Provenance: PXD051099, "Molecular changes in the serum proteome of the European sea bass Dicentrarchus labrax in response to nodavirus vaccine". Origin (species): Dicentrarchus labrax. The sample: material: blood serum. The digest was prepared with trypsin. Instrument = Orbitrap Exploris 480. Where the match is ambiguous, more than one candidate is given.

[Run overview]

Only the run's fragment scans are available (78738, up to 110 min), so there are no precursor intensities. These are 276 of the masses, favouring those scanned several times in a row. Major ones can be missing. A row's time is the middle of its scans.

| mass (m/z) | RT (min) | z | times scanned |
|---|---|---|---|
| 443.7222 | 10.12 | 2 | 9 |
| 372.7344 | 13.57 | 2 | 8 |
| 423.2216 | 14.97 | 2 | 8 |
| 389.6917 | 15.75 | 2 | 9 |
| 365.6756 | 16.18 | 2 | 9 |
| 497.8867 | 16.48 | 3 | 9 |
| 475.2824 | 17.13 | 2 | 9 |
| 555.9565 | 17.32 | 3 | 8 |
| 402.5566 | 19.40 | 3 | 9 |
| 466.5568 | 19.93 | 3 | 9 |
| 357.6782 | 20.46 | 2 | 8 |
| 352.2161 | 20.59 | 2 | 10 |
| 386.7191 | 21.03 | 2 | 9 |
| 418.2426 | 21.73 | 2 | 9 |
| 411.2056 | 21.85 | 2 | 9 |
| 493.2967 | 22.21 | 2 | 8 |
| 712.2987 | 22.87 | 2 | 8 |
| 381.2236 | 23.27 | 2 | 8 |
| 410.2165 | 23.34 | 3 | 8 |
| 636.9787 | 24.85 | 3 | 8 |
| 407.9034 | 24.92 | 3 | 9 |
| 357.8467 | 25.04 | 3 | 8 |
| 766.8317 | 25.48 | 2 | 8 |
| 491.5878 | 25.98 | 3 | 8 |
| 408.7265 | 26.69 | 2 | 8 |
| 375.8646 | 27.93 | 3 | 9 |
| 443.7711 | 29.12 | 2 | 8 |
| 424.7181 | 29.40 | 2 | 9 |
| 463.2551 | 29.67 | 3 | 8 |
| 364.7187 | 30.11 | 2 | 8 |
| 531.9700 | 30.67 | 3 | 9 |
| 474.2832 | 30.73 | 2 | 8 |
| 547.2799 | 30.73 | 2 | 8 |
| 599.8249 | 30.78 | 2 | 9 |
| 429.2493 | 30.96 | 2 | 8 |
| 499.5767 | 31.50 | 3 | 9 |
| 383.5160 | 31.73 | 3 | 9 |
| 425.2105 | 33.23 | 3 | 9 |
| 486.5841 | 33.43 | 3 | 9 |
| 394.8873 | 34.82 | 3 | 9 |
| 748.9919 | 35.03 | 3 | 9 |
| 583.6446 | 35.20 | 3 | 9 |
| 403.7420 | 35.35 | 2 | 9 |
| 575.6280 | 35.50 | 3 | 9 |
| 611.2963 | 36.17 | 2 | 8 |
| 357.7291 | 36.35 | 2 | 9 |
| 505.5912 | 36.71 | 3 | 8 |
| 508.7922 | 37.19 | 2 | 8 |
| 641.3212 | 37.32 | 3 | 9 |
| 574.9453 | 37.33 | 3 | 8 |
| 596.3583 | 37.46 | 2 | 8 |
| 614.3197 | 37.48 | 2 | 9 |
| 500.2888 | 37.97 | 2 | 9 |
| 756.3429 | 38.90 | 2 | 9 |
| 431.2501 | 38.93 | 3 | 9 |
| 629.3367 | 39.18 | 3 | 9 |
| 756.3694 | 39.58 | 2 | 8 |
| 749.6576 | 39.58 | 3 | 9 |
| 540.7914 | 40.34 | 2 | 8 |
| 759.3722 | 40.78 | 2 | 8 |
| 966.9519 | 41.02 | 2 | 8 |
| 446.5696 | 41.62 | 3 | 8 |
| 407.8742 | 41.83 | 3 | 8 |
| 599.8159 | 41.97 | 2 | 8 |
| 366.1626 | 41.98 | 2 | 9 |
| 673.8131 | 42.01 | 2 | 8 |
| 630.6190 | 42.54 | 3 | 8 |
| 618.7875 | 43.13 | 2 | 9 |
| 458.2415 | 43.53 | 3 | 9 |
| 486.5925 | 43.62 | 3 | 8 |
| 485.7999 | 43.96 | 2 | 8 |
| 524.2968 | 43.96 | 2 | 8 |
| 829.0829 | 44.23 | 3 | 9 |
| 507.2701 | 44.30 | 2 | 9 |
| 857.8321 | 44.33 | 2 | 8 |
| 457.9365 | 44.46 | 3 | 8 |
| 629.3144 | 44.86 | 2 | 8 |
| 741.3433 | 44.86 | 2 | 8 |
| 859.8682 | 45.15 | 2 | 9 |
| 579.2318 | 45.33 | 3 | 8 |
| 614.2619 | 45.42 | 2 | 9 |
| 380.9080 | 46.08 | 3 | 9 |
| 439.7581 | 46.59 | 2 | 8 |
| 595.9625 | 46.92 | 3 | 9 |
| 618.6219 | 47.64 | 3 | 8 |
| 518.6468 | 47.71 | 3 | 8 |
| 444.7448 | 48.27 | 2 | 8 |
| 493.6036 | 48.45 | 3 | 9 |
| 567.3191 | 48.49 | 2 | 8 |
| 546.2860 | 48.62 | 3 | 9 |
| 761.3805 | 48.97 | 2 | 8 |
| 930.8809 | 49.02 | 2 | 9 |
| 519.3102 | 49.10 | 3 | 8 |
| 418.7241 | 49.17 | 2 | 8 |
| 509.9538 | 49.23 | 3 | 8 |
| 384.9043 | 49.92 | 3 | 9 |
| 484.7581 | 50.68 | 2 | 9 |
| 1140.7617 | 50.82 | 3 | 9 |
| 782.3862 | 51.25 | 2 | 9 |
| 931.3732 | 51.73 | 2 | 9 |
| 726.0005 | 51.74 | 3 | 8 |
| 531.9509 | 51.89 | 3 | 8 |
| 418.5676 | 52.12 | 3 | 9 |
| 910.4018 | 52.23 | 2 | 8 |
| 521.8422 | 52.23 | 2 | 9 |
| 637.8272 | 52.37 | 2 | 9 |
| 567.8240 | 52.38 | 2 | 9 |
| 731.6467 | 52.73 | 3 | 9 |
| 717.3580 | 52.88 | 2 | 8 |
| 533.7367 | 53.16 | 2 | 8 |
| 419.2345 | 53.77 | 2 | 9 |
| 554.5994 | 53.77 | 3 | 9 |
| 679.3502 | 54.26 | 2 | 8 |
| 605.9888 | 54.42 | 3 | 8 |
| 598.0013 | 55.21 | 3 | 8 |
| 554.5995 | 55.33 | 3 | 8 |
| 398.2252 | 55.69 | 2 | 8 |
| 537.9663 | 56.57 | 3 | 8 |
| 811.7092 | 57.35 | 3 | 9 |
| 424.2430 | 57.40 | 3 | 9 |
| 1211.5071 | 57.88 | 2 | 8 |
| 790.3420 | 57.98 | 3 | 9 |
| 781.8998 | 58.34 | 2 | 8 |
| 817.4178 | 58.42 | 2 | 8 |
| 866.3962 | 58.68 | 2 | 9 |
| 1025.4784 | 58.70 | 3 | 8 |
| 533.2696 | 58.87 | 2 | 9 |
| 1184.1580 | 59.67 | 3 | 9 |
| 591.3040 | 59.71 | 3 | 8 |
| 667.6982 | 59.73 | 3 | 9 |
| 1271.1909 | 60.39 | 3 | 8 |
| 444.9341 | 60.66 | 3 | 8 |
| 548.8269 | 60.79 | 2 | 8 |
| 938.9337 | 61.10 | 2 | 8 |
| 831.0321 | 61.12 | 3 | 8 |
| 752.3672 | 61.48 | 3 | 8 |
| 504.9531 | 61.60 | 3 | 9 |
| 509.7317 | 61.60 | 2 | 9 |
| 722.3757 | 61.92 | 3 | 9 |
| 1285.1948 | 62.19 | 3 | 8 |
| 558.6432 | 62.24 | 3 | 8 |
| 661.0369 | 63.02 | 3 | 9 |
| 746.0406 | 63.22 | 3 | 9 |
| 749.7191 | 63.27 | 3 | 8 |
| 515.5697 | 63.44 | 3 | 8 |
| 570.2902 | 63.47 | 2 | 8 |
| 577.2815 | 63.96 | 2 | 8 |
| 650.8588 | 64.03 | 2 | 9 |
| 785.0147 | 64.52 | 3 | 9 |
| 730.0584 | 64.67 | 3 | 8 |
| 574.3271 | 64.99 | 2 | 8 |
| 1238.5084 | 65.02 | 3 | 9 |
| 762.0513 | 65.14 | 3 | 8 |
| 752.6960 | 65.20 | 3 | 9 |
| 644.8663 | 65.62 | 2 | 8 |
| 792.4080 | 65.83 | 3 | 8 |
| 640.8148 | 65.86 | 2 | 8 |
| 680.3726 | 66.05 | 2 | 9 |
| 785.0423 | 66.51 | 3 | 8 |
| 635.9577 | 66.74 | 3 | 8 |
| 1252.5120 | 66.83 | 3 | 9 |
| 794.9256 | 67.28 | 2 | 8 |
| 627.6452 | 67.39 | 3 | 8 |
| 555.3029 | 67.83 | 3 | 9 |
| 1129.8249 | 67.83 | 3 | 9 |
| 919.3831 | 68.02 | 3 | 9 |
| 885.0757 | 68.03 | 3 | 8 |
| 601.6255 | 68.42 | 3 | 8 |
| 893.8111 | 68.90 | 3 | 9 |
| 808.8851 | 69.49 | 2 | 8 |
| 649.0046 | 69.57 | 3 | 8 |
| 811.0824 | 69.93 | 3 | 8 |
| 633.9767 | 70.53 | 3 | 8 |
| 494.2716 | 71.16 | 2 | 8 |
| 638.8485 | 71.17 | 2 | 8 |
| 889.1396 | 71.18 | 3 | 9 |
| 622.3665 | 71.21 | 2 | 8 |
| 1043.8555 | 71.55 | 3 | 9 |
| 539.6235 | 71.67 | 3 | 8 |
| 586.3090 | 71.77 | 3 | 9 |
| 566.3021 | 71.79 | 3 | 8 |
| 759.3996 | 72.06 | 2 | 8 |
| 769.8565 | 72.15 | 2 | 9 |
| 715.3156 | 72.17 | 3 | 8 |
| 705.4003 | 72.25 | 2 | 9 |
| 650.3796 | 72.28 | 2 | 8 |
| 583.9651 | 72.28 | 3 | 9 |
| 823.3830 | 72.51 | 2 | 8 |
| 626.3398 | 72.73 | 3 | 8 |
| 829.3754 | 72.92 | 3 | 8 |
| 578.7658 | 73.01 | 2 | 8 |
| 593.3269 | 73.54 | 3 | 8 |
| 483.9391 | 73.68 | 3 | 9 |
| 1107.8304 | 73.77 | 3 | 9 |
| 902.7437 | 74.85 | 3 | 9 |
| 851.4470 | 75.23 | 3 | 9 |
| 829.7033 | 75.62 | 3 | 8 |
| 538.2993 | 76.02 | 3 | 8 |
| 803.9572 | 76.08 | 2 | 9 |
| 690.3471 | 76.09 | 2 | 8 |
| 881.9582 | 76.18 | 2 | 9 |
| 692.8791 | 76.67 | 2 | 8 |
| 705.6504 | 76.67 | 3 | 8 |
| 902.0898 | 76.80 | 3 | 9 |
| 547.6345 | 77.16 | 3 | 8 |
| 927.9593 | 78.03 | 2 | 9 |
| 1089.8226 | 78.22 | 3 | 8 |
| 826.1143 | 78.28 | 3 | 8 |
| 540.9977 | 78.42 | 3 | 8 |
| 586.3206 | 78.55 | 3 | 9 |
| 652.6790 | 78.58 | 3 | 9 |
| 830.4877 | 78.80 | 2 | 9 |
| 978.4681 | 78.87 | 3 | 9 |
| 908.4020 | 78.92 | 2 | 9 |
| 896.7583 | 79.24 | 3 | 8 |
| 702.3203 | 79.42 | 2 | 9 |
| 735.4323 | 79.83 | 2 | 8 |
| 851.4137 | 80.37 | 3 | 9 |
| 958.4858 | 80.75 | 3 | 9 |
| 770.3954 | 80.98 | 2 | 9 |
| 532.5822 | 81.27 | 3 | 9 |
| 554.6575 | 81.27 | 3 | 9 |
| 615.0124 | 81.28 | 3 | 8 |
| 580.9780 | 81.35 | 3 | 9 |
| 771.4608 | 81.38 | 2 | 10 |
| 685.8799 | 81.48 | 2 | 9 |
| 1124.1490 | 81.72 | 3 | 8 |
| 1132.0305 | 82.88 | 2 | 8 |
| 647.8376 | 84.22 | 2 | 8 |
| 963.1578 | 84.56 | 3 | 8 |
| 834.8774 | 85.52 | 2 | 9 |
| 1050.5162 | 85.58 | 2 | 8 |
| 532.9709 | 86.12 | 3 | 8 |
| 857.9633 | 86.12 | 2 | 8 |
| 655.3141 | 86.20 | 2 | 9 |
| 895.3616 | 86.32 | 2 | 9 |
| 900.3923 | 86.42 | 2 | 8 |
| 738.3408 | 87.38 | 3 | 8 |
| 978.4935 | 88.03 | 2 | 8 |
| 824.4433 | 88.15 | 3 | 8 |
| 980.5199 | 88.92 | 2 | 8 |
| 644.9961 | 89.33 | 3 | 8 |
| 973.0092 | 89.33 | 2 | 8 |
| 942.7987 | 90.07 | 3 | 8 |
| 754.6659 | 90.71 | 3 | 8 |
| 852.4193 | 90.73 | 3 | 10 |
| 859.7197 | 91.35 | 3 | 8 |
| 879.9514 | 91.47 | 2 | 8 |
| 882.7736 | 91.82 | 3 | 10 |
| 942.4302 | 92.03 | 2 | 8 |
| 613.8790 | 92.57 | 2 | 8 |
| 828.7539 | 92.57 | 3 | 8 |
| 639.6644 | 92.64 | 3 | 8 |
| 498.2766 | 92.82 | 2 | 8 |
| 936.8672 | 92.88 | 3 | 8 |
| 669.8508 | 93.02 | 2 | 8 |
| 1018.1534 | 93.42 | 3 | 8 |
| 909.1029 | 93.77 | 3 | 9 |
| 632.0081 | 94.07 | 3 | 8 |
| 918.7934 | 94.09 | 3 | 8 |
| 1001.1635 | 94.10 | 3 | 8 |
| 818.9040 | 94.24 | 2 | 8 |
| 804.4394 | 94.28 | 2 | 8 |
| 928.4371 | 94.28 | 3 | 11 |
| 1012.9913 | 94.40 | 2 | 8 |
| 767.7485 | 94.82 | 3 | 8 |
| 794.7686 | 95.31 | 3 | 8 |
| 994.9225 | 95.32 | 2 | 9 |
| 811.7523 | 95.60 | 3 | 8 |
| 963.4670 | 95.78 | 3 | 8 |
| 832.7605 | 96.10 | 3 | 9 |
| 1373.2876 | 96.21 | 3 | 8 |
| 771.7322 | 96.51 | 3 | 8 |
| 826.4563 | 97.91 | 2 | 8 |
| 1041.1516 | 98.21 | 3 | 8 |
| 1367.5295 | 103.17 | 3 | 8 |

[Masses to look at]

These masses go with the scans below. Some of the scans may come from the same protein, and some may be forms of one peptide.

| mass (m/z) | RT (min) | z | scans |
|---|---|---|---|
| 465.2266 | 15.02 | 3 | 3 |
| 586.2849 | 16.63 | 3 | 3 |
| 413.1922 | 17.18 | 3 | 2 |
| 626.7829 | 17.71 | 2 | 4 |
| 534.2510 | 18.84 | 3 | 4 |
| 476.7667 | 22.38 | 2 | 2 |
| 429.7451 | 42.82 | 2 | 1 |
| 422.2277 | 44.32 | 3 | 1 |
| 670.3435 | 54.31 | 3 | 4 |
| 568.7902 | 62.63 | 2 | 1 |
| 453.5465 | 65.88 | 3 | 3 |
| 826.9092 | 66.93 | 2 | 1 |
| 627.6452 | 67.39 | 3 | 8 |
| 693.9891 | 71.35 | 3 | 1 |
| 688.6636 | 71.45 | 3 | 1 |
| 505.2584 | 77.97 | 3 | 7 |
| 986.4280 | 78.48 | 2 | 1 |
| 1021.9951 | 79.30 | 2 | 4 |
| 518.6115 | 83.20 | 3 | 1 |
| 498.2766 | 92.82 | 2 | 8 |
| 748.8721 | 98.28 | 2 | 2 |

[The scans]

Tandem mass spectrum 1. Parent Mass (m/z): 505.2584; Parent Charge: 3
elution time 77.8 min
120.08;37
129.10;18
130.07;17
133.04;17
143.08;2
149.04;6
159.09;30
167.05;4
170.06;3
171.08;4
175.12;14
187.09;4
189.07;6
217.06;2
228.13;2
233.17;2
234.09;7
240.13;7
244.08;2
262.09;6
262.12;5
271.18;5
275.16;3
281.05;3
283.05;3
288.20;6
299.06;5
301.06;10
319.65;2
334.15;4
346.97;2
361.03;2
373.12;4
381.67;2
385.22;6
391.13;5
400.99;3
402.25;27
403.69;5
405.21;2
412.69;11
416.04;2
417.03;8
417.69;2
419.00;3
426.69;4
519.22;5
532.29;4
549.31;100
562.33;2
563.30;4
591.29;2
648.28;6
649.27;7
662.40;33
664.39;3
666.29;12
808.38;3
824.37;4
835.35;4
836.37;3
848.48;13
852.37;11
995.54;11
Labelled peaks: 175.12 [y1]; 288.20 [y2]; 402.25 [y3]; 549.31 [y4]; 275.16 [y4++]; 662.40 [y5]; 848.48 [y6]; 995.54 [y7]; 562.33 [y8++]; 262.09 [b2]; 391.13 [b3]; 519.22 [b4]; 666.29 [b5]; 852.37 [b6]; 426.69 [b6++]; 271.18 [y2-NH3]; 385.22 [y3-NH3]; 532.29 [y4-NH3]; 244.08 [b2-H2O]; 373.12 [b3-H2O]; 648.28 [b5-H2O]; 649.27 [b5-NH3]; 835.35 [b6-NH3]; 417.69 [b6-H2O++]; 133.04 [a1]; 234.09 [a2]; 824.37 [a6]; 228.13 [internal NL]; 262.12 [internal FN]; 334.15 [internal FW]; 405.21 [internal EKF]; 591.29 [internal EKFW]; 120.08 [imm F]; 159.09 [imm W]
Peptide matches:
1) C[Carbamidomethyl]TEKFWIFNLR (confidence 0.99)
Source protein: Sushi domain-containing protein (A0A8C4NNZ1)

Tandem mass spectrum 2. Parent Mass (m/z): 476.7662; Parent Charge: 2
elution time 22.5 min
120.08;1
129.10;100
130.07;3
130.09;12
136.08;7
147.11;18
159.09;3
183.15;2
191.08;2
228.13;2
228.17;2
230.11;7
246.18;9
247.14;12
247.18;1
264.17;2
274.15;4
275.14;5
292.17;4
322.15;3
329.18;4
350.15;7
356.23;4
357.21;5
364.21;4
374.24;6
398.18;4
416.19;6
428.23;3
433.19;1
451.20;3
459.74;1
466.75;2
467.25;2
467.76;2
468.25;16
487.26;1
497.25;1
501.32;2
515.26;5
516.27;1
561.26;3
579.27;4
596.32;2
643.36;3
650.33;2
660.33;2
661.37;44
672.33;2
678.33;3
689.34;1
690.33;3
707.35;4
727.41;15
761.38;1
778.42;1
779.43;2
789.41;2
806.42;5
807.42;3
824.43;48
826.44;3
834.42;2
Labelled peaks: 147.11 [y1]; 246.18 [y2]; 374.24 [y3]; 661.37 [y5]; 824.43 [y6]; 292.17 [b2]; 707.35 [b5]; 806.42 [b6]; 129.10 [y1-H2O]; 130.09 [y1-NH3]; 228.17 [y2-H2O]; 356.23 [y3-H2O]; 357.21 [y3-NH3]; 643.36 [y5-H2O]; 274.15 [b2-H2O]; 275.14 [b2-NH3]; 689.34 [b5-H2O]; 690.33 [b5-NH3]; 264.17 [a2]; 778.42 [a6]; 467.76 [precursor-H2O++]; 468.25 [precursor-NH3++]; 228.13 [internal QV]; 230.11 [internal TQ]; 322.15 [internal YW-CO]; 329.18 [internal TQV]; 350.15 [internal YW]; 398.18 [internal WTQ-H2O]; 416.19 [internal WTQ]; 515.26 [internal WTQV]; 136.08 [imm Y]; 159.09 [imm W]
Peptide matches:
1) KYWTQVK (confidence 0.99)
Source protein: Sushi domain-containing protein (A0A8C4NNZ1)

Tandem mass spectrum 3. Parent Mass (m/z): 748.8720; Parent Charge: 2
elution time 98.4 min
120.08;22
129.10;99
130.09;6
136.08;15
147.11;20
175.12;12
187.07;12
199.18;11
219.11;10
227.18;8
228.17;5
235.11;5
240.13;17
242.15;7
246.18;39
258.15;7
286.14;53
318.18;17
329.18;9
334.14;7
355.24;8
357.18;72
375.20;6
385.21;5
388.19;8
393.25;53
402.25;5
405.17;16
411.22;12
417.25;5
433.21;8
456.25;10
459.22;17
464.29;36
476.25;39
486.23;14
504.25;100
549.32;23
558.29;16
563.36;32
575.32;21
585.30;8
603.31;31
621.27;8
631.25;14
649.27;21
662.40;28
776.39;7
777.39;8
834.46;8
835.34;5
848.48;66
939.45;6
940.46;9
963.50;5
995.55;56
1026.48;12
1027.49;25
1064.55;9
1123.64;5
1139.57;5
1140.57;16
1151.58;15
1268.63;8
Against scan 1, this peptide measures about 17.02 Da lighter. The peaks in common include scan 1's y1, y4, y5, y6 and y7. Moved by the same mass: that scan's b5 to 649.27, b6 to 835.34.
Labelled peaks: 175.12 [y1]; 549.32 [y4]; 662.40 [y5]; 848.48 [y6]; 995.55 [y7]; 1123.64 [y8]; 649.27 [b5]; 835.34 [b6]; 631.25 [b5-H2O]; 621.27 [a5]; 120.08 [imm F]
Peptide matches:
1) C[Pyro-carbamidomethyl]TEKFWIFNLR (confidence 0.70)
Source protein: Sushi domain-containing protein (A0A8C4NNZ1), if the peptide is right

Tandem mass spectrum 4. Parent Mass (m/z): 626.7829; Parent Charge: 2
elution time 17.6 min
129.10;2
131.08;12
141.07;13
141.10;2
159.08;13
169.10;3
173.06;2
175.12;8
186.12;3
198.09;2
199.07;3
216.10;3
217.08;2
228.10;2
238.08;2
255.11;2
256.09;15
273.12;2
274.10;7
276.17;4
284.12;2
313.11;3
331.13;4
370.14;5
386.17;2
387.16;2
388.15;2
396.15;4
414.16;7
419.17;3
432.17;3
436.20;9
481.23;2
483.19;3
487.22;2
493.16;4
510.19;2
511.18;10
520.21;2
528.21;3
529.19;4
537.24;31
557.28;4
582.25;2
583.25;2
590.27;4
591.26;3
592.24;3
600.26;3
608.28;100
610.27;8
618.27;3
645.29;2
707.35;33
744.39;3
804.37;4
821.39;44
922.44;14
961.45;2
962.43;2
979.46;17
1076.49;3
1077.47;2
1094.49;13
Labelled peaks: 175.12 [y1]; 276.17 [y2]; 436.20 [y3]; 537.24 [y4]; 608.28 [y5]; 707.35 [y6]; 821.39 [y7]; 922.44 [y8]; 979.46 [y9]; 1094.49 [y10]; 159.08 [b2]; 274.10 [b3]; 331.13 [b4]; 432.17 [b5]; 645.29 [b7]; 419.17 [y3-NH3]; 520.21 [y4-NH3]; 590.27 [y5-H2O]; 591.26 [y5-NH3]; 804.37 [y7-NH3]; 961.45 [y9-H2O]; 962.43 [y9-NH3]; 481.23 [y9-H2O++]; 1076.49 [y10-H2O]; 141.07 [b2-H2O]; 256.09 [b3-H2O]; 313.11 [b4-H2O]; 414.16 [b5-H2O]; 528.21 [b6-H2O]; 529.19 [b6-NH3]; 131.08 [a2]; 618.27 [precursor-NH3++]; 173.06 [internal DG]; 198.09 [internal TN-H2O]; 199.07 [internal TD-H2O]; 216.10 [internal TN]; 217.08 [internal TD]; 255.11 [internal GTN-H2O]; 273.12 [internal GTN]; 388.15 [internal DGTN]
Peptide matches:
1) GTDGTNVATC[Carbamidomethyl]TR (confidence 0.99)
Source protein: Sushi domain-containing protein (A0A8C4NNZ1)

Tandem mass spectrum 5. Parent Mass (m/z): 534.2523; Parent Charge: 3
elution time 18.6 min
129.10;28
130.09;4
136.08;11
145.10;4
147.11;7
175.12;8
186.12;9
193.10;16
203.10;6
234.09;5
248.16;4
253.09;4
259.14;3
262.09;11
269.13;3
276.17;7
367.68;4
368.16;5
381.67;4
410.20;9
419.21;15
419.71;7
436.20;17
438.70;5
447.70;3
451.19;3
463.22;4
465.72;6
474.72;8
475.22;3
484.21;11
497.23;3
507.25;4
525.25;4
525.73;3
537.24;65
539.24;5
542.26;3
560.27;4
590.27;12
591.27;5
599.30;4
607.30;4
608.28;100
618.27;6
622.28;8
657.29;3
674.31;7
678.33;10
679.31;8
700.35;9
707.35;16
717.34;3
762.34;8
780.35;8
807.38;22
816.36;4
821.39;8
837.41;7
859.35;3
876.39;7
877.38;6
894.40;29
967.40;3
Against scan 4, this peptide measures about 348.18 Da heavier. Shared peaks include scan 4's y1, y2, y3, y4, y5, y6 and y7. Moved by the same mass: scan 4's b2 to 507.25 (b5 here), b3 to 622.28 (b6 here), b4 to 679.31 (b7 here), b5 to 780.35 (b8 here).
Labelled peaks: 175.12 [y1]; 276.17 [y2]; 436.20 [y3]; 537.24 [y4]; 269.13 [y4++]; 608.28 [y5]; 707.35 [y6]; 821.39 [y7]; 507.25 [b5]; 622.28 [b6]; 679.31 [b7]; 780.35 [b8]; 894.40 [b9]; 447.70 [b9++]; 497.23 [b10++]; 259.14 [y2-NH3]; 590.27 [y5-H2O]; 618.27 [y12-NH3++]; 762.34 [b8-H2O]; 381.67 [b8-H2O++]; 876.39 [b9-H2O]; 877.38 [b9-NH3]; 438.70 [b9-H2O++]; 193.10 [a2]; 186.12 [internal KG]; 234.09 [internal TC[Carbamidomethyl]-CO]; 262.09 [internal TC[Carbamidomethyl]]; 136.08 [imm Y]
Peptide matches:
1) GYKGTDGTNVATC[Carbamidomethyl]TR (confidence 0.99)
Source protein: Sushi domain-containing protein (A0A8C4NNZ1)

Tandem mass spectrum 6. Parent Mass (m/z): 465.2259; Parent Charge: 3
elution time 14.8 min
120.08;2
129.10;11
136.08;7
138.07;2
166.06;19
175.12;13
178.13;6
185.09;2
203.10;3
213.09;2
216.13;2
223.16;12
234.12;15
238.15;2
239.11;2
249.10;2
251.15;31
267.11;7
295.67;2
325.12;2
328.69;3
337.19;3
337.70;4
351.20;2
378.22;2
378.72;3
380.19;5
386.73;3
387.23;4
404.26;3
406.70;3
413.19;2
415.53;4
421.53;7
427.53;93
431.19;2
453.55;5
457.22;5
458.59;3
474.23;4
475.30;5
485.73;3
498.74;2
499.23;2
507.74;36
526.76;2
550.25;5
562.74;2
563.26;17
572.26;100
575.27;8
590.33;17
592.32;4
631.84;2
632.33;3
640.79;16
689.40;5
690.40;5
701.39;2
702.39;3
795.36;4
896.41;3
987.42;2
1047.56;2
Labelled peaks: 175.12 [y1]; 406.70 [y6++]; 457.22 [y7++]; 507.74 [y8++]; 572.26 [y9++]; 640.79 [y10++]; 427.53 [y10+++]; 251.15 [b2]; 380.19 [b3]; 474.23 [y3-NH3]; 575.27 [y4-NH3]; 795.36 [y6-NH3]; 896.41 [y7-NH3]; 498.74 [y8-H2O++]; 499.23 [y8-NH3++]; 563.26 [y9-H2O++]; 223.16 [a2]; 185.09 [internal TT-H2O]; 203.10 [internal TT]; 239.11 [internal HE-CO]; 249.10 [internal HE-H2O]; 267.11 [internal HE]; 136.08 [imm Y]
Peptide matches:
1) LHETTGYTC[Carbamidomethyl]RR (confidence 0.99)
Source protein: Sushi domain-containing protein (A0A8C4NNZ1)

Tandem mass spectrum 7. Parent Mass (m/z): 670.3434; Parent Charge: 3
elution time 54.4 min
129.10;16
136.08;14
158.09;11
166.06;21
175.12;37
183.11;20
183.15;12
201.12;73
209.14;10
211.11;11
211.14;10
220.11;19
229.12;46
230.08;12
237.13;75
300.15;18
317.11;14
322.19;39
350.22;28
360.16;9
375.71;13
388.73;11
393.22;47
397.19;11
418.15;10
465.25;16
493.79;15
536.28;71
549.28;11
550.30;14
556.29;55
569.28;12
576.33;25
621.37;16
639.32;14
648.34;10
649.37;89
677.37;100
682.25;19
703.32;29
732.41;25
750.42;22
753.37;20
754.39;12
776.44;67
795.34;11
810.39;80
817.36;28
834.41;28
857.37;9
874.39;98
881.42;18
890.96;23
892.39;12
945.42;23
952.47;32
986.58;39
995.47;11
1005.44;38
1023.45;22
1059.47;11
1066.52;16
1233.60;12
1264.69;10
Labelled peaks: 576.33 [y4]; 677.37 [y5]; 776.44 [y6]; 388.73 [y6++]; 986.58 [y8]; 493.79 [y8++]; 754.39 [y12++]; 834.41 [y13++]; 890.96 [y14++]; 229.12 [b2]; 1023.45 [b8]; 129.10 [y1-H2O]; 211.11 [b2-H2O]; 1005.44 [b8-H2O]; 201.12 [a2]; 136.08 [imm Y]
Peptide matches:
1) EVIC[Carbamidomethyl]DKYDPLVTSWRK (confidence 0.99)
Source protein: Sushi domain-containing protein (A0A8C4NNZ1)
Looks chimeric with: VHLDAITSDNAGNM[Oxidation]YAFR, charge 3, m/z 670.98; its peaks: 175.12 [y1]; 237.13 [b2]; 322.19 [y2]; 350.22 [b3]; 393.22 [y3]; 536.28 [b5]; 556.29 [y4]; 649.37 [b6]; 703.32 [y5]; 750.42 [b7]; 817.36 [y6]; 874.39 [y7]; 945.42 [y8]; 952.47 [b9]; 1059.47 [y9]; 1066.52 [b10]

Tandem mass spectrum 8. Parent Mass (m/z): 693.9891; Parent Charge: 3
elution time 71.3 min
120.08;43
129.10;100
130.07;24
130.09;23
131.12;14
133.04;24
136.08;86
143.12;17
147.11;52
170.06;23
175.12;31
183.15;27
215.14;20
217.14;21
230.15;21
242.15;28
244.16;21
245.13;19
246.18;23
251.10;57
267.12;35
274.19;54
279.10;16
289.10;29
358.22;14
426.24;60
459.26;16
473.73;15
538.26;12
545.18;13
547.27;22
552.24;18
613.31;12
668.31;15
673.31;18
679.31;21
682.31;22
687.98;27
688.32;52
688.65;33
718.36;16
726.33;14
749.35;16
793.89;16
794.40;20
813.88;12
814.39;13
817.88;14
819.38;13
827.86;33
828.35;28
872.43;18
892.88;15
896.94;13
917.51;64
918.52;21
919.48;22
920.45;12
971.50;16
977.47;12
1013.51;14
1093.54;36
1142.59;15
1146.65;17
Labelled peaks: 175.12 [y1]; 426.24 [y4]; 718.36 [y6]; 920.45 [y8]; 977.47 [y9]; 726.33 [y13++]; 289.10 [b2]; 538.26 [y5-NH3]; 919.48 [b8-NH3]; 133.04 [a1]; 687.98 [precursor-H2O+++]; 688.32 [precursor-NH3+++]; 136.08 [imm Y]
Peptide matches:
1) C[Carbamidomethyl]QLNLPPIEGTTYEPPGR, carrying a potassium ion in place of a proton (+37.956 Da) at an undetermined site (confidence 0.40)
Source protein: Sushi domain-containing protein (A0A8C4NNZ1), if the peptide is right

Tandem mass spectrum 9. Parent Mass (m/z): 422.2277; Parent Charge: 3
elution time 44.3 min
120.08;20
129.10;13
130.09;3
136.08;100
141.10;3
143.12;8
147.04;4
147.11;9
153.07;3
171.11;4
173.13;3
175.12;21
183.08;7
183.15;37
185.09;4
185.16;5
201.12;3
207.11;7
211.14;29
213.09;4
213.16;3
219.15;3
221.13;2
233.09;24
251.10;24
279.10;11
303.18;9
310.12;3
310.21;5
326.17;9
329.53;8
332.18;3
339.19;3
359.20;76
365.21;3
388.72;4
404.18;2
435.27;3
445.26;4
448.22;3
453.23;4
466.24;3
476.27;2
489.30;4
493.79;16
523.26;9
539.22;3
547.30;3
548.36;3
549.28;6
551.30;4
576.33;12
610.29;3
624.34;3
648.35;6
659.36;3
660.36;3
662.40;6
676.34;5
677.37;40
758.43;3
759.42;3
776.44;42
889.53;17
Compared with scan 7, the neutral mass is about 744.35 Da lighter. Recurring here: that scan's y4, y5, y6, y6++ and y8++. Moved by the same mass: scan 7's b8 to 279.10 (b2 here).
Labelled peaks: 147.11 [y1]; 489.30 [y3]; 576.33 [y4]; 677.37 [y5]; 339.19 [y5++]; 776.44 [y6]; 388.72 [y6++]; 889.53 [y7]; 445.26 [y7++]; 493.79 [y8++]; 329.53 [y8+++]; 551.30 [y9++]; 279.10 [b2]; 129.10 [y1-H2O]; 130.09 [y1-NH3]; 659.36 [y5-H2O]; 758.43 [y6-H2O]; 759.42 [y6-NH3]; 251.10 [a2]; 173.13 [internal VT-CO]; 183.15 [internal PL-CO]; 185.09 [internal DP-CO]; 185.16 [internal LV-CO]; 201.12 [internal VT]; 211.14 [internal PL]; 213.09 [internal DP]; 213.16 [internal LV]; 310.21 [internal PLV]; 326.17 [internal DPL]; 136.08 [imm Y]
Peptide matches:
1) YDPLVTSWRK (confidence 0.99)
Source protein: Sushi domain-containing protein (A0A8C4NNZ1)

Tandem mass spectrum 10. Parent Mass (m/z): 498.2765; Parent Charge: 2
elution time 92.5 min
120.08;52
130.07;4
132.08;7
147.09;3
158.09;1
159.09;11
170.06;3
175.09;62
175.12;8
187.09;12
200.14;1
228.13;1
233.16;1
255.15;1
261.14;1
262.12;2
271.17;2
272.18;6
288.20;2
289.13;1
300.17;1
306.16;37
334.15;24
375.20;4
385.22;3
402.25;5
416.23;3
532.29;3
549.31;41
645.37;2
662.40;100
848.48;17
Against scan 1, the neutral mass is about 518.21 Da lighter. Recurring here: scan 1's y2, y3, y4, y5 and y6. Shifted by that mass: that scan's b6 to 334.15 (b2 here).
Labelled peaks: 288.20 [y2]; 402.25 [y3]; 549.31 [y4]; 662.40 [y5]; 848.48 [y6]; 334.15 [b2]; 158.09 [y1-NH3]; 271.17 [y2-NH3]; 385.22 [y3-NH3]; 532.29 [y4-NH3]; 645.37 [y5-NH3]; 416.23 [y6-NH3++]; 306.16 [a2]; 200.14 [internal NL-CO]; 228.13 [internal NL]; 262.12 [internal FN]; 272.18 [internal WI-CO]; 300.17 [internal WI]; 375.20 [internal IFN]; 120.08 [imm F]; 159.09 [imm W]
Peptide matches:
1) FWIFNLR (confidence 0.99)
Source protein: Sushi domain-containing protein (A0A8C4NNZ1)

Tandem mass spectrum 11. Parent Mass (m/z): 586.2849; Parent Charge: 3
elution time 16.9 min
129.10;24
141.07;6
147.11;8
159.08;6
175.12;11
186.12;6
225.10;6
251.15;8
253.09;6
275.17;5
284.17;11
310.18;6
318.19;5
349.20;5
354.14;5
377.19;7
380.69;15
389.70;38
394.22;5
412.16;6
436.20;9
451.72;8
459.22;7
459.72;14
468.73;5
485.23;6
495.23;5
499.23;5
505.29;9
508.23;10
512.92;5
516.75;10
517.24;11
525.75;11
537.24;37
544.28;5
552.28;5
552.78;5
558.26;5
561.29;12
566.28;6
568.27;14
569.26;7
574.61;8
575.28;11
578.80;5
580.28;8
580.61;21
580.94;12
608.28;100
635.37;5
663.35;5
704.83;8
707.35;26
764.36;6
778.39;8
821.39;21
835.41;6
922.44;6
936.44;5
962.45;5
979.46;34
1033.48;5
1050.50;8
Relative to scan 5, this peptide measures about 156.10 Da heavier. Recurring here: that scan's y1, y3, y4, y5, y6 and y7. Shifted by that mass: scan 5's b5 to 663.35 (b6 here), b6 to 778.39 (b7 here), b7 to 835.41 (b8 here), b8 to 936.44 (b9 here), b9 to 1050.50 (b10 here).
Labelled peaks: 175.12 [y1]; 436.20 [y3]; 537.24 [y4]; 608.28 [y5]; 707.35 [y6]; 821.39 [y7]; 922.44 [y8]; 979.46 [y9]; 377.19 [b3]; 505.29 [b4]; 663.35 [b6]; 778.39 [b7]; 389.70 [b7++]; 835.41 [b8]; 936.44 [b9]; 468.73 [b9++]; 1050.50 [b10]; 525.75 [b10++]; 575.28 [b11++]; 962.45 [y9-NH3]; 380.69 [b7-H2O++]; 459.72 [b9-H2O++]; 1033.48 [b10-NH3]; 516.75 [b10-H2O++]; 517.24 [b10-NH3++]; 566.28 [b11-H2O++]; 349.20 [a3]; 635.37 [a6]; 580.28 [precursor-H2O+++]; 580.61 [precursor-NH3+++]; 141.07 [internal GT-H2O]; 159.08 [internal GT]; 186.12 [internal KG]
Peptide matches:
1) RGYKGTDGTNVATC[Carbamidomethyl]TR (confidence 0.99)
Source protein: Sushi domain-containing protein (A0A8C4NNZ1)

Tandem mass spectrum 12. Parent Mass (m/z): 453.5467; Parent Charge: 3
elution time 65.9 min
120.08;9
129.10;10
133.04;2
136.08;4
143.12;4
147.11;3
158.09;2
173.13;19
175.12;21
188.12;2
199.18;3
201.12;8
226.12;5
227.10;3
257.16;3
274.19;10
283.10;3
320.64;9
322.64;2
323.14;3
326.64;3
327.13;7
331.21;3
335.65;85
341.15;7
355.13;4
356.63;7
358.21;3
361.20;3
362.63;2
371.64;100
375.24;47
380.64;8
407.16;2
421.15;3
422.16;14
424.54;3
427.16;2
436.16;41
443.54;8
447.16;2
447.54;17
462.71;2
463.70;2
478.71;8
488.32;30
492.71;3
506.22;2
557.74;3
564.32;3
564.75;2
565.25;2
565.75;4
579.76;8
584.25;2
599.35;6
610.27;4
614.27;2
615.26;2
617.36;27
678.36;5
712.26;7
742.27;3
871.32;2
Labelled peaks: 175.12 [y1]; 274.19 [y2]; 375.24 [y3]; 188.12 [y3++]; 488.32 [y4]; 617.36 [y5]; 462.71 [y8++]; 506.22 [y9++]; 579.76 [y10++]; 424.54 [y11+++]; 201.12 [b2]; 742.27 [b7]; 871.32 [b8]; 158.09 [y1-NH3]; 257.16 [y2-NH3]; 358.21 [y3-NH3]; 599.35 [y5-H2O]; 173.13 [a2]; 447.54 [precursor-H2O+++]; 120.08 [imm F]
Peptide matches:
1) SLFSPGDEITVR and a calcium ion in place of two protons (+37.947 Da), position not fixed by the fragments (confidence 0.90)
Source protein: Sushi domain-containing protein (A0A8C4NNZ1)

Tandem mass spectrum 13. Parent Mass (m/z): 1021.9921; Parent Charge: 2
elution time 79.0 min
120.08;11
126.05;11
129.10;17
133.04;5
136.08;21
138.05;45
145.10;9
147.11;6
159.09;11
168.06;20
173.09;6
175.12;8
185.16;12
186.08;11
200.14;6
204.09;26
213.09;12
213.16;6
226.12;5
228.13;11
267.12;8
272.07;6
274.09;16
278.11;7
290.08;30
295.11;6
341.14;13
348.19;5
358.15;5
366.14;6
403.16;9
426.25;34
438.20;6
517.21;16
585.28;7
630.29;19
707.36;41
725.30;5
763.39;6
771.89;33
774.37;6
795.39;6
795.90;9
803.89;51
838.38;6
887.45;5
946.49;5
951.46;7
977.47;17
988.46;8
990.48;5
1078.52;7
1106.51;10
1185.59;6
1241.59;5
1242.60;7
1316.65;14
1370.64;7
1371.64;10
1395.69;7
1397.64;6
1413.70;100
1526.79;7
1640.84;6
Labelled peaks: 175.12 [y1]; 426.25 [y4]; 977.47 [y9]; 1106.51 [y10]; 1316.65 [y12]; 1413.70 [y13]; 707.36 [y13++]; 1526.79 [y14]; 1640.84 [y15]; 290.08 [b2]; 403.16 [b3]; 517.21 [b4]; 630.29 [b5]; 1395.69 [y13-H2O]; 272.07 [b2-H2O]; 133.04 [a1]; 200.14 [internal LN-CO]; 228.13 [internal LN]; 136.08 [imm Y]
Peptide matches:
1) C[Carbamidomethyl]Q[Deamidated]LNLPPIEGTTYEPPGR (confidence 0.99)
Source protein: Sushi domain-containing protein (A0A8C4NNZ1)

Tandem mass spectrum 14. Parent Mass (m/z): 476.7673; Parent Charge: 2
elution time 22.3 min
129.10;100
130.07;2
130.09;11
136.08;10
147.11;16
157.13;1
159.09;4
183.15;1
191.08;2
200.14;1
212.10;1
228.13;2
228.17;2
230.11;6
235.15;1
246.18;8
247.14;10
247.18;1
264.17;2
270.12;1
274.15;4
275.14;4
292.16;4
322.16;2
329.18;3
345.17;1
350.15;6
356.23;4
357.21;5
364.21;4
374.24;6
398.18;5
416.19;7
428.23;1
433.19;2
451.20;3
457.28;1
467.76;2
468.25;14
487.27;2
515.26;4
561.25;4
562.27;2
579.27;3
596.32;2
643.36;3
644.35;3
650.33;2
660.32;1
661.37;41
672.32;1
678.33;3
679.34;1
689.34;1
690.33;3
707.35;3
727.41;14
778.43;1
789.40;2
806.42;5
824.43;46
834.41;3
Same precursor as scan 2 and at about the same time. Shared peaks include scan 2's b2, b5, b6, y1, y2, y3, y5 and y6.
Labelled peaks: 147.11 [y1]; 246.18 [y2]; 374.24 [y3]; 661.37 [y5]; 824.43 [y6]; 292.16 [b2]; 707.35 [b5]; 806.42 [b6]; 129.10 [y1-H2O]; 130.09 [y1-NH3]; 228.17 [y2-H2O]; 356.23 [y3-H2O]; 357.21 [y3-NH3]; 457.28 [y4-H2O]; 643.36 [y5-H2O]; 274.15 [b2-H2O]; 275.14 [b2-NH3]; 562.27 [b4-NH3]; 689.34 [b5-H2O]; 690.33 [b5-NH3]; 345.17 [b5-H2O++]; 789.40 [b6-NH3]; 264.17 [a2]; 467.76 [precursor-H2O++]; 468.25 [precursor-NH3++]; 200.14 [internal QV-CO]; 212.10 [internal TQ-H2O]; 228.13 [internal QV]; 230.11 [internal TQ]; 322.16 [internal YW-CO]; 329.18 [internal TQV]; 350.15 [internal YW]; 398.18 [internal WTQ-H2O]; 416.19 [internal WTQ]; 433.19 [internal YWT-H2O]; 451.20 [internal YWT]; 515.26 [internal WTQV]; 136.08 [imm Y]; 159.09 [imm W]
Peptide matches:
1) KYWTQVK (confidence 0.98)
Source protein: Sushi domain-containing protein (A0A8C4NNZ1)

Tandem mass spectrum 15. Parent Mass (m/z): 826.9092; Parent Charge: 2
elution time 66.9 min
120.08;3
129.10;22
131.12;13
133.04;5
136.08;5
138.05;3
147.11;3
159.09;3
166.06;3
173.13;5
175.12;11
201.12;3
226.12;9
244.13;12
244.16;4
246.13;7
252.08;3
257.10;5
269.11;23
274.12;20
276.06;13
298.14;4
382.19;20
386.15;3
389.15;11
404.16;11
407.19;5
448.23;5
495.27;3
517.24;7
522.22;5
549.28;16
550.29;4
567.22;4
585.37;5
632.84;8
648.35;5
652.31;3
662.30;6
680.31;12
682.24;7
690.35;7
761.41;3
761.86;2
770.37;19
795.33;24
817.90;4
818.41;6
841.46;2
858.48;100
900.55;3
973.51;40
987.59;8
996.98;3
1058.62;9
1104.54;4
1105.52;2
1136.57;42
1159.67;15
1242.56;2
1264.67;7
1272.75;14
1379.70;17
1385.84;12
Labelled peaks: 175.12 [y1]; 448.23 [y3]; 549.28 [y4]; 648.35 [y5]; 858.48 [y7]; 973.51 [y8]; 1136.57 [y9]; 1264.67 [y10]; 632.84 [y10++]; 1379.70 [y11]; 690.35 [y11++]; 770.37 [y12++]; 274.12 [b2]; 389.15 [b3]; 517.24 [b4]; 680.31 [b5]; 795.33 [b6]; 1104.54 [b9]; 841.46 [y7-NH3]; 761.86 [y12-NH3++]; 662.30 [b5-H2O]; 246.13 [a2]; 652.31 [a5]; 817.90 [precursor-H2O++]; 173.13 [internal VT-CO]; 201.12 [internal VT]; 244.13 [internal DK]; 276.06 [internal C[Carbamidomethyl]D]; 407.19 [internal DKY]; 522.22 [internal DKYD]; 133.04 [imm C(cam)]; 136.08 [imm Y]; 159.09 [imm W]; 818.41 [precursor-H2O++ isotope]
Peptide matches:
1) IC[Carbamidomethyl]DKYDPLVTSWR (confidence 0.99)
Source protein: Sushi domain-containing protein (A0A8C4NNZ1)

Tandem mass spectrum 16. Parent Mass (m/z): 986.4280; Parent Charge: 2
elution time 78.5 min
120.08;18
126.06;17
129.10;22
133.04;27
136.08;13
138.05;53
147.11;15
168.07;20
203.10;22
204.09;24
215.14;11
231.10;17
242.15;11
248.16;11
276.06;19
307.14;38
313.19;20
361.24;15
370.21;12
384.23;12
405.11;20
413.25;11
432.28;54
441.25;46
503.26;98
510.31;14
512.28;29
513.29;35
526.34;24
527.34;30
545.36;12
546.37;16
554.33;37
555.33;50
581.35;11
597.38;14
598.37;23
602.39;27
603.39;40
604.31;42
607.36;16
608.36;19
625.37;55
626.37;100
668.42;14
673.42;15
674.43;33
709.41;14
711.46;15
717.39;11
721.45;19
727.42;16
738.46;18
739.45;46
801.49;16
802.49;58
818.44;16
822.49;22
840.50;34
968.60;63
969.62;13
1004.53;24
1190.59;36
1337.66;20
Labelled peaks: 147.11 [y1]; 307.14 [y2]; 503.26 [y4]; 604.31 [y5]; 717.39 [y6]; 818.44 [y7]; 1004.53 [y8]; 1190.59 [y10]; 1337.66 [y11]; 231.10 [b2]; 129.10 [y1-H2O]; 203.10 [a2]; 405.11 [internal EC[Carbamidomethyl]D]; 120.08 [imm F]; 133.04 [imm C(cam)]
Peptide matches:
1) TEC[Carbamidomethyl]DEFGEWTITPVC[Carbamidomethyl]K (confidence 0.99)
Source protein: Sushi domain-containing protein (A0A8C4NNZ1)

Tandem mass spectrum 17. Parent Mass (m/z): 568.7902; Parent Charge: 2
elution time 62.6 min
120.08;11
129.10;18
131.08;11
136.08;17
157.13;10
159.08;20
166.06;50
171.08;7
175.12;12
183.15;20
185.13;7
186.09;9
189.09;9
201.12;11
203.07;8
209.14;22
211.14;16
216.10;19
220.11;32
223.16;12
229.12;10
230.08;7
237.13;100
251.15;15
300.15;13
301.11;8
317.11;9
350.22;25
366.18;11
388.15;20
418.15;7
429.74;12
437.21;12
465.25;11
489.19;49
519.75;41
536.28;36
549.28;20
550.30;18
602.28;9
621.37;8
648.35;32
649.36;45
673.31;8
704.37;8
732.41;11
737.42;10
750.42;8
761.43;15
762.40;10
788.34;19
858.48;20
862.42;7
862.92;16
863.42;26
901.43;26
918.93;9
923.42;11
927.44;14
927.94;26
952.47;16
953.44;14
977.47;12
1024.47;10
Compared with scan 9, this peptide measures about 128.10 Da lighter. Shifted by that mass, divided by the ion's charge: that scan's y5 to 549.28 (y4 here), y6 to 648.35 (y5 here), y7 to 761.43 (y6 here), y8++ to 429.74 (y7++ here).
Labelled peaks: 175.12 [y1]; 549.28 [y4]; 648.35 [y5]; 761.43 [y6]; 858.48 [y7]; 429.74 [y7++]; 136.08 [imm Y]
Peptide matches:
1) YDPLVTSWR (confidence 0.90)
Source protein: Sushi domain-containing protein (A0A8C4NNZ1)

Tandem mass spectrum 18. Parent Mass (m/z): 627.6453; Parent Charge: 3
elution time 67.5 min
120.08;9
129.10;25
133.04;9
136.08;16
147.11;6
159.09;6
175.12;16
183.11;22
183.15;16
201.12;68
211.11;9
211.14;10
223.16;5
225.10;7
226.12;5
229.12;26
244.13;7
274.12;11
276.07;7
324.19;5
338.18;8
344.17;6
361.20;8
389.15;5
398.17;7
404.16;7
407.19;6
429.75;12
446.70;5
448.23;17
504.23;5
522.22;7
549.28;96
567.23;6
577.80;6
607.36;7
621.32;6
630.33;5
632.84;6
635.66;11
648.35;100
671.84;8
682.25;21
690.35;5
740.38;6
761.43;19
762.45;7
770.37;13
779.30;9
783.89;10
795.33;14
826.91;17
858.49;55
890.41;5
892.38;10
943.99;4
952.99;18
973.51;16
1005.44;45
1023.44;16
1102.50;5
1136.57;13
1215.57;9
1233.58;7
Against scan 7, this peptide measures about 128.09 Da lighter. The peaks in common include that scan's b2 and b8. Shifted by that mass, divided by the ion's charge: that scan's y4 to 448.23 (y3 here), y5 to 549.28 (y4 here), y6 to 648.35 (y5 here), y8 to 858.49 (y7 here), y8++ to 429.75 (y7++ here).
Labelled peaks: 175.12 [y1]; 361.20 [y2]; 448.23 [y3]; 549.28 [y4]; 648.35 [y5]; 761.43 [y6]; 858.49 [y7]; 429.75 [y7++]; 973.51 [y8]; 1136.57 [y9]; 632.84 [y10++]; 690.35 [y11++]; 770.37 [y12++]; 826.91 [y13++]; 229.12 [b2]; 1023.44 [b8]; 1233.58 [b10]; 344.17 [y2-NH3]; 630.33 [y5-H2O]; 211.11 [b2-H2O]; 324.19 [b3-H2O]; 890.41 [b7-H2O]; 1005.44 [b8-H2O]; 1215.57 [b10-H2O]; 201.12 [a2]; 183.15 [internal PL-CO]; 211.14 [internal PL]; 244.13 [internal DK]; 274.12 [internal IC[Carbamidomethyl]]; 276.07 [internal C[Carbamidomethyl]D]; 389.15 [internal IC[Carbamidomethyl]D]; 404.16 [internal C[Carbamidomethyl]DK]; 407.19 [internal DKY]; 522.22 [internal DKYD]; 567.23 [internal C[Carbamidomethyl]DKY]; 133.04 [imm C(cam)]; 136.08 [imm Y]; 159.09 [imm W]
Peptide matches:
1) EVIC[Carbamidomethyl]DKYDPLVTSWR (confidence 0.99)
Source protein: Sushi domain-containing protein (A0A8C4NNZ1)

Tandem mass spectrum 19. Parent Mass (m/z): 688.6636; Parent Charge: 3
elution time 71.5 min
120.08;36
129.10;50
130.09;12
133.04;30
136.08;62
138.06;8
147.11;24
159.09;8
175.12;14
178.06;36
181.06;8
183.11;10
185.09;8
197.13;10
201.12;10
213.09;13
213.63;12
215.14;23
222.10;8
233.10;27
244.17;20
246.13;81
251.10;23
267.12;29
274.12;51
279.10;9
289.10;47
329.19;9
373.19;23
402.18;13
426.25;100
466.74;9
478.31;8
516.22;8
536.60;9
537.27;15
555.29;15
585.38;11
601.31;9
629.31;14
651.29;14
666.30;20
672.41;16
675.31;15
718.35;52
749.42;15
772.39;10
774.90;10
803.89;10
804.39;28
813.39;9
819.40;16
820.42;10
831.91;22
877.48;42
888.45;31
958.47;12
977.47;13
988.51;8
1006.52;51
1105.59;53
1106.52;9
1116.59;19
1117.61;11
Labelled peaks: no ion series assigned
Peptide matches: unidentified

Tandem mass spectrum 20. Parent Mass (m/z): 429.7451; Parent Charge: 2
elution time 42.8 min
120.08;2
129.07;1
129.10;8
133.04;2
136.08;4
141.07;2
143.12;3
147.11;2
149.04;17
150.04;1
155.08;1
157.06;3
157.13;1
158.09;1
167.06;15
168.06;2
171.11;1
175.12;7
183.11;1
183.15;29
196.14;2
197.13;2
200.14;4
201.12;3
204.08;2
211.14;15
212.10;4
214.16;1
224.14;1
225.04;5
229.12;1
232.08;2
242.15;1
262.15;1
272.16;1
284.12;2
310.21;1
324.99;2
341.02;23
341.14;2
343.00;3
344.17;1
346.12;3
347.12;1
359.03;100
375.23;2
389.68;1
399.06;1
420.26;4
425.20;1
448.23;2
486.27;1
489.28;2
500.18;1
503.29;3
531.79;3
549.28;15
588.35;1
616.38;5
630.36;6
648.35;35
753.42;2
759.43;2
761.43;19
Compared with scan 17, this peptide measures about 278.09 Da lighter. Shared peaks include scan 17's y1, y4, y5 and y6.
Labelled peaks: 175.12 [y1]; 448.23 [y3]; 549.28 [y4]; 648.35 [y5]; 761.43 [y6]; 211.14 [b2]; 310.21 [b3]; 158.09 [y1-NH3]; 344.17 [y2-NH3]; 183.15 [a2]
Peptide matches:
1) PLVTSWR (confidence 0.98)
Source protein: Sushi domain-containing protein (A0A8C4NNZ1)

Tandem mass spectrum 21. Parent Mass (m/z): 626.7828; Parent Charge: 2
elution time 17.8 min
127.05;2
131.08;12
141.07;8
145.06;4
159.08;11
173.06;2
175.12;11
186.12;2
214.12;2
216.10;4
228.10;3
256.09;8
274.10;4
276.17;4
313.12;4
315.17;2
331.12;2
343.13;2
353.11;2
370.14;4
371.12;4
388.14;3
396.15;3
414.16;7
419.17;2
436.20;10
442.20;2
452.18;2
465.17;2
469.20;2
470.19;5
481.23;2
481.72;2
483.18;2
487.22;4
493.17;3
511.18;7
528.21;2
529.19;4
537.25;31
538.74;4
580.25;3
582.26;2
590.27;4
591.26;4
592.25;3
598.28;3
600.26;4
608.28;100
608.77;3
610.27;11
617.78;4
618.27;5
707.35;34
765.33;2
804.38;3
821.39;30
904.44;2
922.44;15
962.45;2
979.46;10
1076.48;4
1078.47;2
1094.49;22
The same precursor as scan 4 and at about the same time. The peaks in common include scan 4's y3, y4, y5, y6, y7, y8, y9 and y10.
Labelled peaks: 175.12 [y1]; 276.17 [y2]; 436.20 [y3]; 537.25 [y4]; 608.28 [y5]; 707.35 [y6]; 821.39 [y7]; 922.44 [y8]; 979.46 [y9]; 1094.49 [y10]; 598.28 [y11++]; 159.08 [b2]; 274.10 [b3]; 331.12 [b4]; 419.17 [y3-NH3]; 590.27 [y5-H2O]; 904.44 [y8-H2O]; 962.45 [y9-NH3]; 481.23 [y9-H2O++]; 481.72 [y9-NH3++]; 1076.48 [y10-H2O]; 538.74 [y10-H2O++]; 141.07 [b2-H2O]; 256.09 [b3-H2O]; 313.12 [b4-H2O]; 414.16 [b5-H2O]; 528.21 [b6-H2O]; 529.19 [b6-NH3]; 131.08 [a2]; 617.78 [precursor-H2O++]; 618.27 [precursor-NH3++]; 145.06 [internal DG-CO]; 173.06 [internal DG]; 186.12 [internal NV-CO]; 214.12 [internal NV]; 216.10 [internal TN]; 315.17 [internal TNV]; 388.14 [internal DGTN]
Peptide matches:
1) GTDGTNVATC[Carbamidomethyl]TR (confidence 0.99)
Source protein: Sushi domain-containing protein (A0A8C4NNZ1)

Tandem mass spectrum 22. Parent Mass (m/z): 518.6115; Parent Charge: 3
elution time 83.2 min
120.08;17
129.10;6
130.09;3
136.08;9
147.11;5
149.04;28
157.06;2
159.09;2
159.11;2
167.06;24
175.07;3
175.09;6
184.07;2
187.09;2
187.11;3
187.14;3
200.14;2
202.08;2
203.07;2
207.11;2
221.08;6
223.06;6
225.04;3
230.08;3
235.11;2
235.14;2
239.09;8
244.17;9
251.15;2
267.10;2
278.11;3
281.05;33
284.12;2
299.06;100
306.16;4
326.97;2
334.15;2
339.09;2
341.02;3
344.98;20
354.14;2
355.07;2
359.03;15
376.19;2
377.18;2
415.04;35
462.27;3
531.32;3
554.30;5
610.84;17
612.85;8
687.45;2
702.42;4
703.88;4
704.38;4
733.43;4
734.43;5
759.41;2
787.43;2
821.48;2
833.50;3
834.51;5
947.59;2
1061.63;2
Labelled peaks: 462.27 [y4]; 554.30 [y9++]; 610.84 [y10++]; 703.88 [y11++]; 334.15 [b2]; 306.16 [a2]; 120.08 [imm F]; 159.09 [imm W]; 704.38 [y11++ isotope]
Peptide matches:
1) FWIFNLRDTSVR (confidence 0.65)
Source protein: Sushi domain-containing protein (A0A8C4NNZ1), if the peptide is right

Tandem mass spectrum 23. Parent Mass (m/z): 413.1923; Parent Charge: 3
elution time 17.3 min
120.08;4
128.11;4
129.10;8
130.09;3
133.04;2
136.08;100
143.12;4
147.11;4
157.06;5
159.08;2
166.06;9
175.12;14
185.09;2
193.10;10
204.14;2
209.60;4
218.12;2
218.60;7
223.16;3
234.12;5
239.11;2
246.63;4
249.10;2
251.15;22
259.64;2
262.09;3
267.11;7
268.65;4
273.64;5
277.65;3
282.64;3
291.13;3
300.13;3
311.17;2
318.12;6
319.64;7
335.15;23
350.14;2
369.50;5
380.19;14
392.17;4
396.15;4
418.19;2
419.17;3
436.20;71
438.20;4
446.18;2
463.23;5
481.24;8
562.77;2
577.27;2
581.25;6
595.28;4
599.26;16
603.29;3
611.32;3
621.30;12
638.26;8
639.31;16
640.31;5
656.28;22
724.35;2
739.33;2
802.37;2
Relative to scan 6, this peptide measures about 156.10 Da lighter. Shared peaks include that scan's b2, b3 and y1.
Labelled peaks: 175.12 [y1]; 335.15 [y2]; 436.20 [y3]; 218.60 [y3++]; 599.26 [y4]; 300.13 [y4++]; 656.28 [y5]; 251.15 [b2]; 380.19 [b3]; 481.24 [b4]; 639.31 [b6]; 802.37 [b7]; 318.12 [y2-NH3]; 418.19 [y3-H2O]; 419.17 [y3-NH3]; 209.60 [y3-H2O++]; 581.25 [y4-H2O]; 291.13 [y4-H2O++]; 638.26 [y5-H2O]; 319.64 [y5-H2O++]; 463.23 [b4-H2O]; 282.64 [b5-H2O++]; 621.30 [b6-H2O]; 223.16 [a2]; 611.32 [a6]; 159.08 [internal TG]; 239.11 [internal HE-CO]; 249.10 [internal HE-H2O]; 262.09 [internal TC[Carbamidomethyl]]; 267.11 [internal HE]; 133.04 [imm C(cam)]; 136.08 [imm Y]
Peptide matches:
1) LHETTGYTC[Carbamidomethyl]R (confidence 0.99)
Source protein: Sushi domain-containing protein (A0A8C4NNZ1)

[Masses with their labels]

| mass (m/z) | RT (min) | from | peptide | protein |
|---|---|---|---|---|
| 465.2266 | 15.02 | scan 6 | LHETTGYTC[Carbamidomethyl]RR | Sushi domain-containing protein (A0A8C4NNZ1) |
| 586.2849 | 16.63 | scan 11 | RGYKGTDGTNVATC[Carbamidomethyl]TR | Sushi domain-containing protein (A0A8C4NNZ1) |
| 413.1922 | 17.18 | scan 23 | LHETTGYTC[Carbamidomethyl]R | Sushi domain-containing protein (A0A8C4NNZ1) |
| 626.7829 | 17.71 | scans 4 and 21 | GTDGTNVATC[Carbamidomethyl]TR | Sushi domain-containing protein (A0A8C4NNZ1) |
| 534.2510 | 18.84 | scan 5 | GYKGTDGTNVATC[Carbamidomethyl]TR | Sushi domain-containing protein (A0A8C4NNZ1) |
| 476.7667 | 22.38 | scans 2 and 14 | KYWTQVK | Sushi domain-containing protein (A0A8C4NNZ1) |
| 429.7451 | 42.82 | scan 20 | PLVTSWR | Sushi domain-containing protein (A0A8C4NNZ1) |
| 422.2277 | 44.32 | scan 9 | YDPLVTSWRK | Sushi domain-containing protein (A0A8C4NNZ1) |
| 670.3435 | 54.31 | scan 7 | EVIC[Carbamidomethyl]DKYDPLVTSWRK | Sushi domain-containing protein (A0A8C4NNZ1) |
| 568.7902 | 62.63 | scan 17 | YDPLVTSWR | Sushi domain-containing protein (A0A8C4NNZ1) |
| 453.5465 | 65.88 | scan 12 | SLFSPGDEITVR with a calcium ion in place of two protons (+37.947 Da) (unlocalised) | Sushi domain-containing protein (A0A8C4NNZ1) |
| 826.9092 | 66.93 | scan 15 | IC[Carbamidomethyl]DKYDPLVTSWR | Sushi domain-containing protein (A0A8C4NNZ1) |
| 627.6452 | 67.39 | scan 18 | EVIC[Carbamidomethyl]DKYDPLVTSWR | Sushi domain-containing protein (A0A8C4NNZ1) |
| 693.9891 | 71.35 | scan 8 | C[Carbamidomethyl]QLNLPPIEGTTYEPPGR and a potassium ion in place of a proton (+37.956 Da), position not fixed by the fragments (only a guess) | Sushi domain-containing protein (A0A8C4NNZ1), if the peptide is right |
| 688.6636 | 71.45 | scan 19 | unassigned | - |
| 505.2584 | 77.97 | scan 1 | C[Carbamidomethyl]TEKFWIFNLR | Sushi domain-containing protein (A0A8C4NNZ1) |
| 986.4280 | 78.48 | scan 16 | TEC[Carbamidomethyl]DEFGEWTITPVC[Carbamidomethyl]K | Sushi domain-containing protein (A0A8C4NNZ1) |
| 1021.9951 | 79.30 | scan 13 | C[Carbamidomethyl]Q[Deamidated]LNLPPIEGTTYEPPGR | Sushi domain-containing protein (A0A8C4NNZ1) |
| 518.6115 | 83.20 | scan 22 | FWIFNLRDTSVR (uncertain) | Sushi domain-containing protein (A0A8C4NNZ1), if the peptide is right |
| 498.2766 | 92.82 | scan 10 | FWIFNLR | Sushi domain-containing protein (A0A8C4NNZ1) |
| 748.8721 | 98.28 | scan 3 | C[Pyro-carbamidomethyl]TEKFWIFNLR (uncertain) | Sushi domain-containing protein (A0A8C4NNZ1), if the peptide is right |

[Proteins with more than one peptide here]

- Scans 1, 2, 4, 5, 6, 7, 9, 10, 11, 12, 13, 14, 15, 16, 17, 18, 20, 21 and 23: 17 peptides of Sushi domain-containing protein (A0A8C4NNZ1). These scans cover residues 271-311 and 317-380 of its 1129 residues. Scans 3, 8 and 22 may belong here too.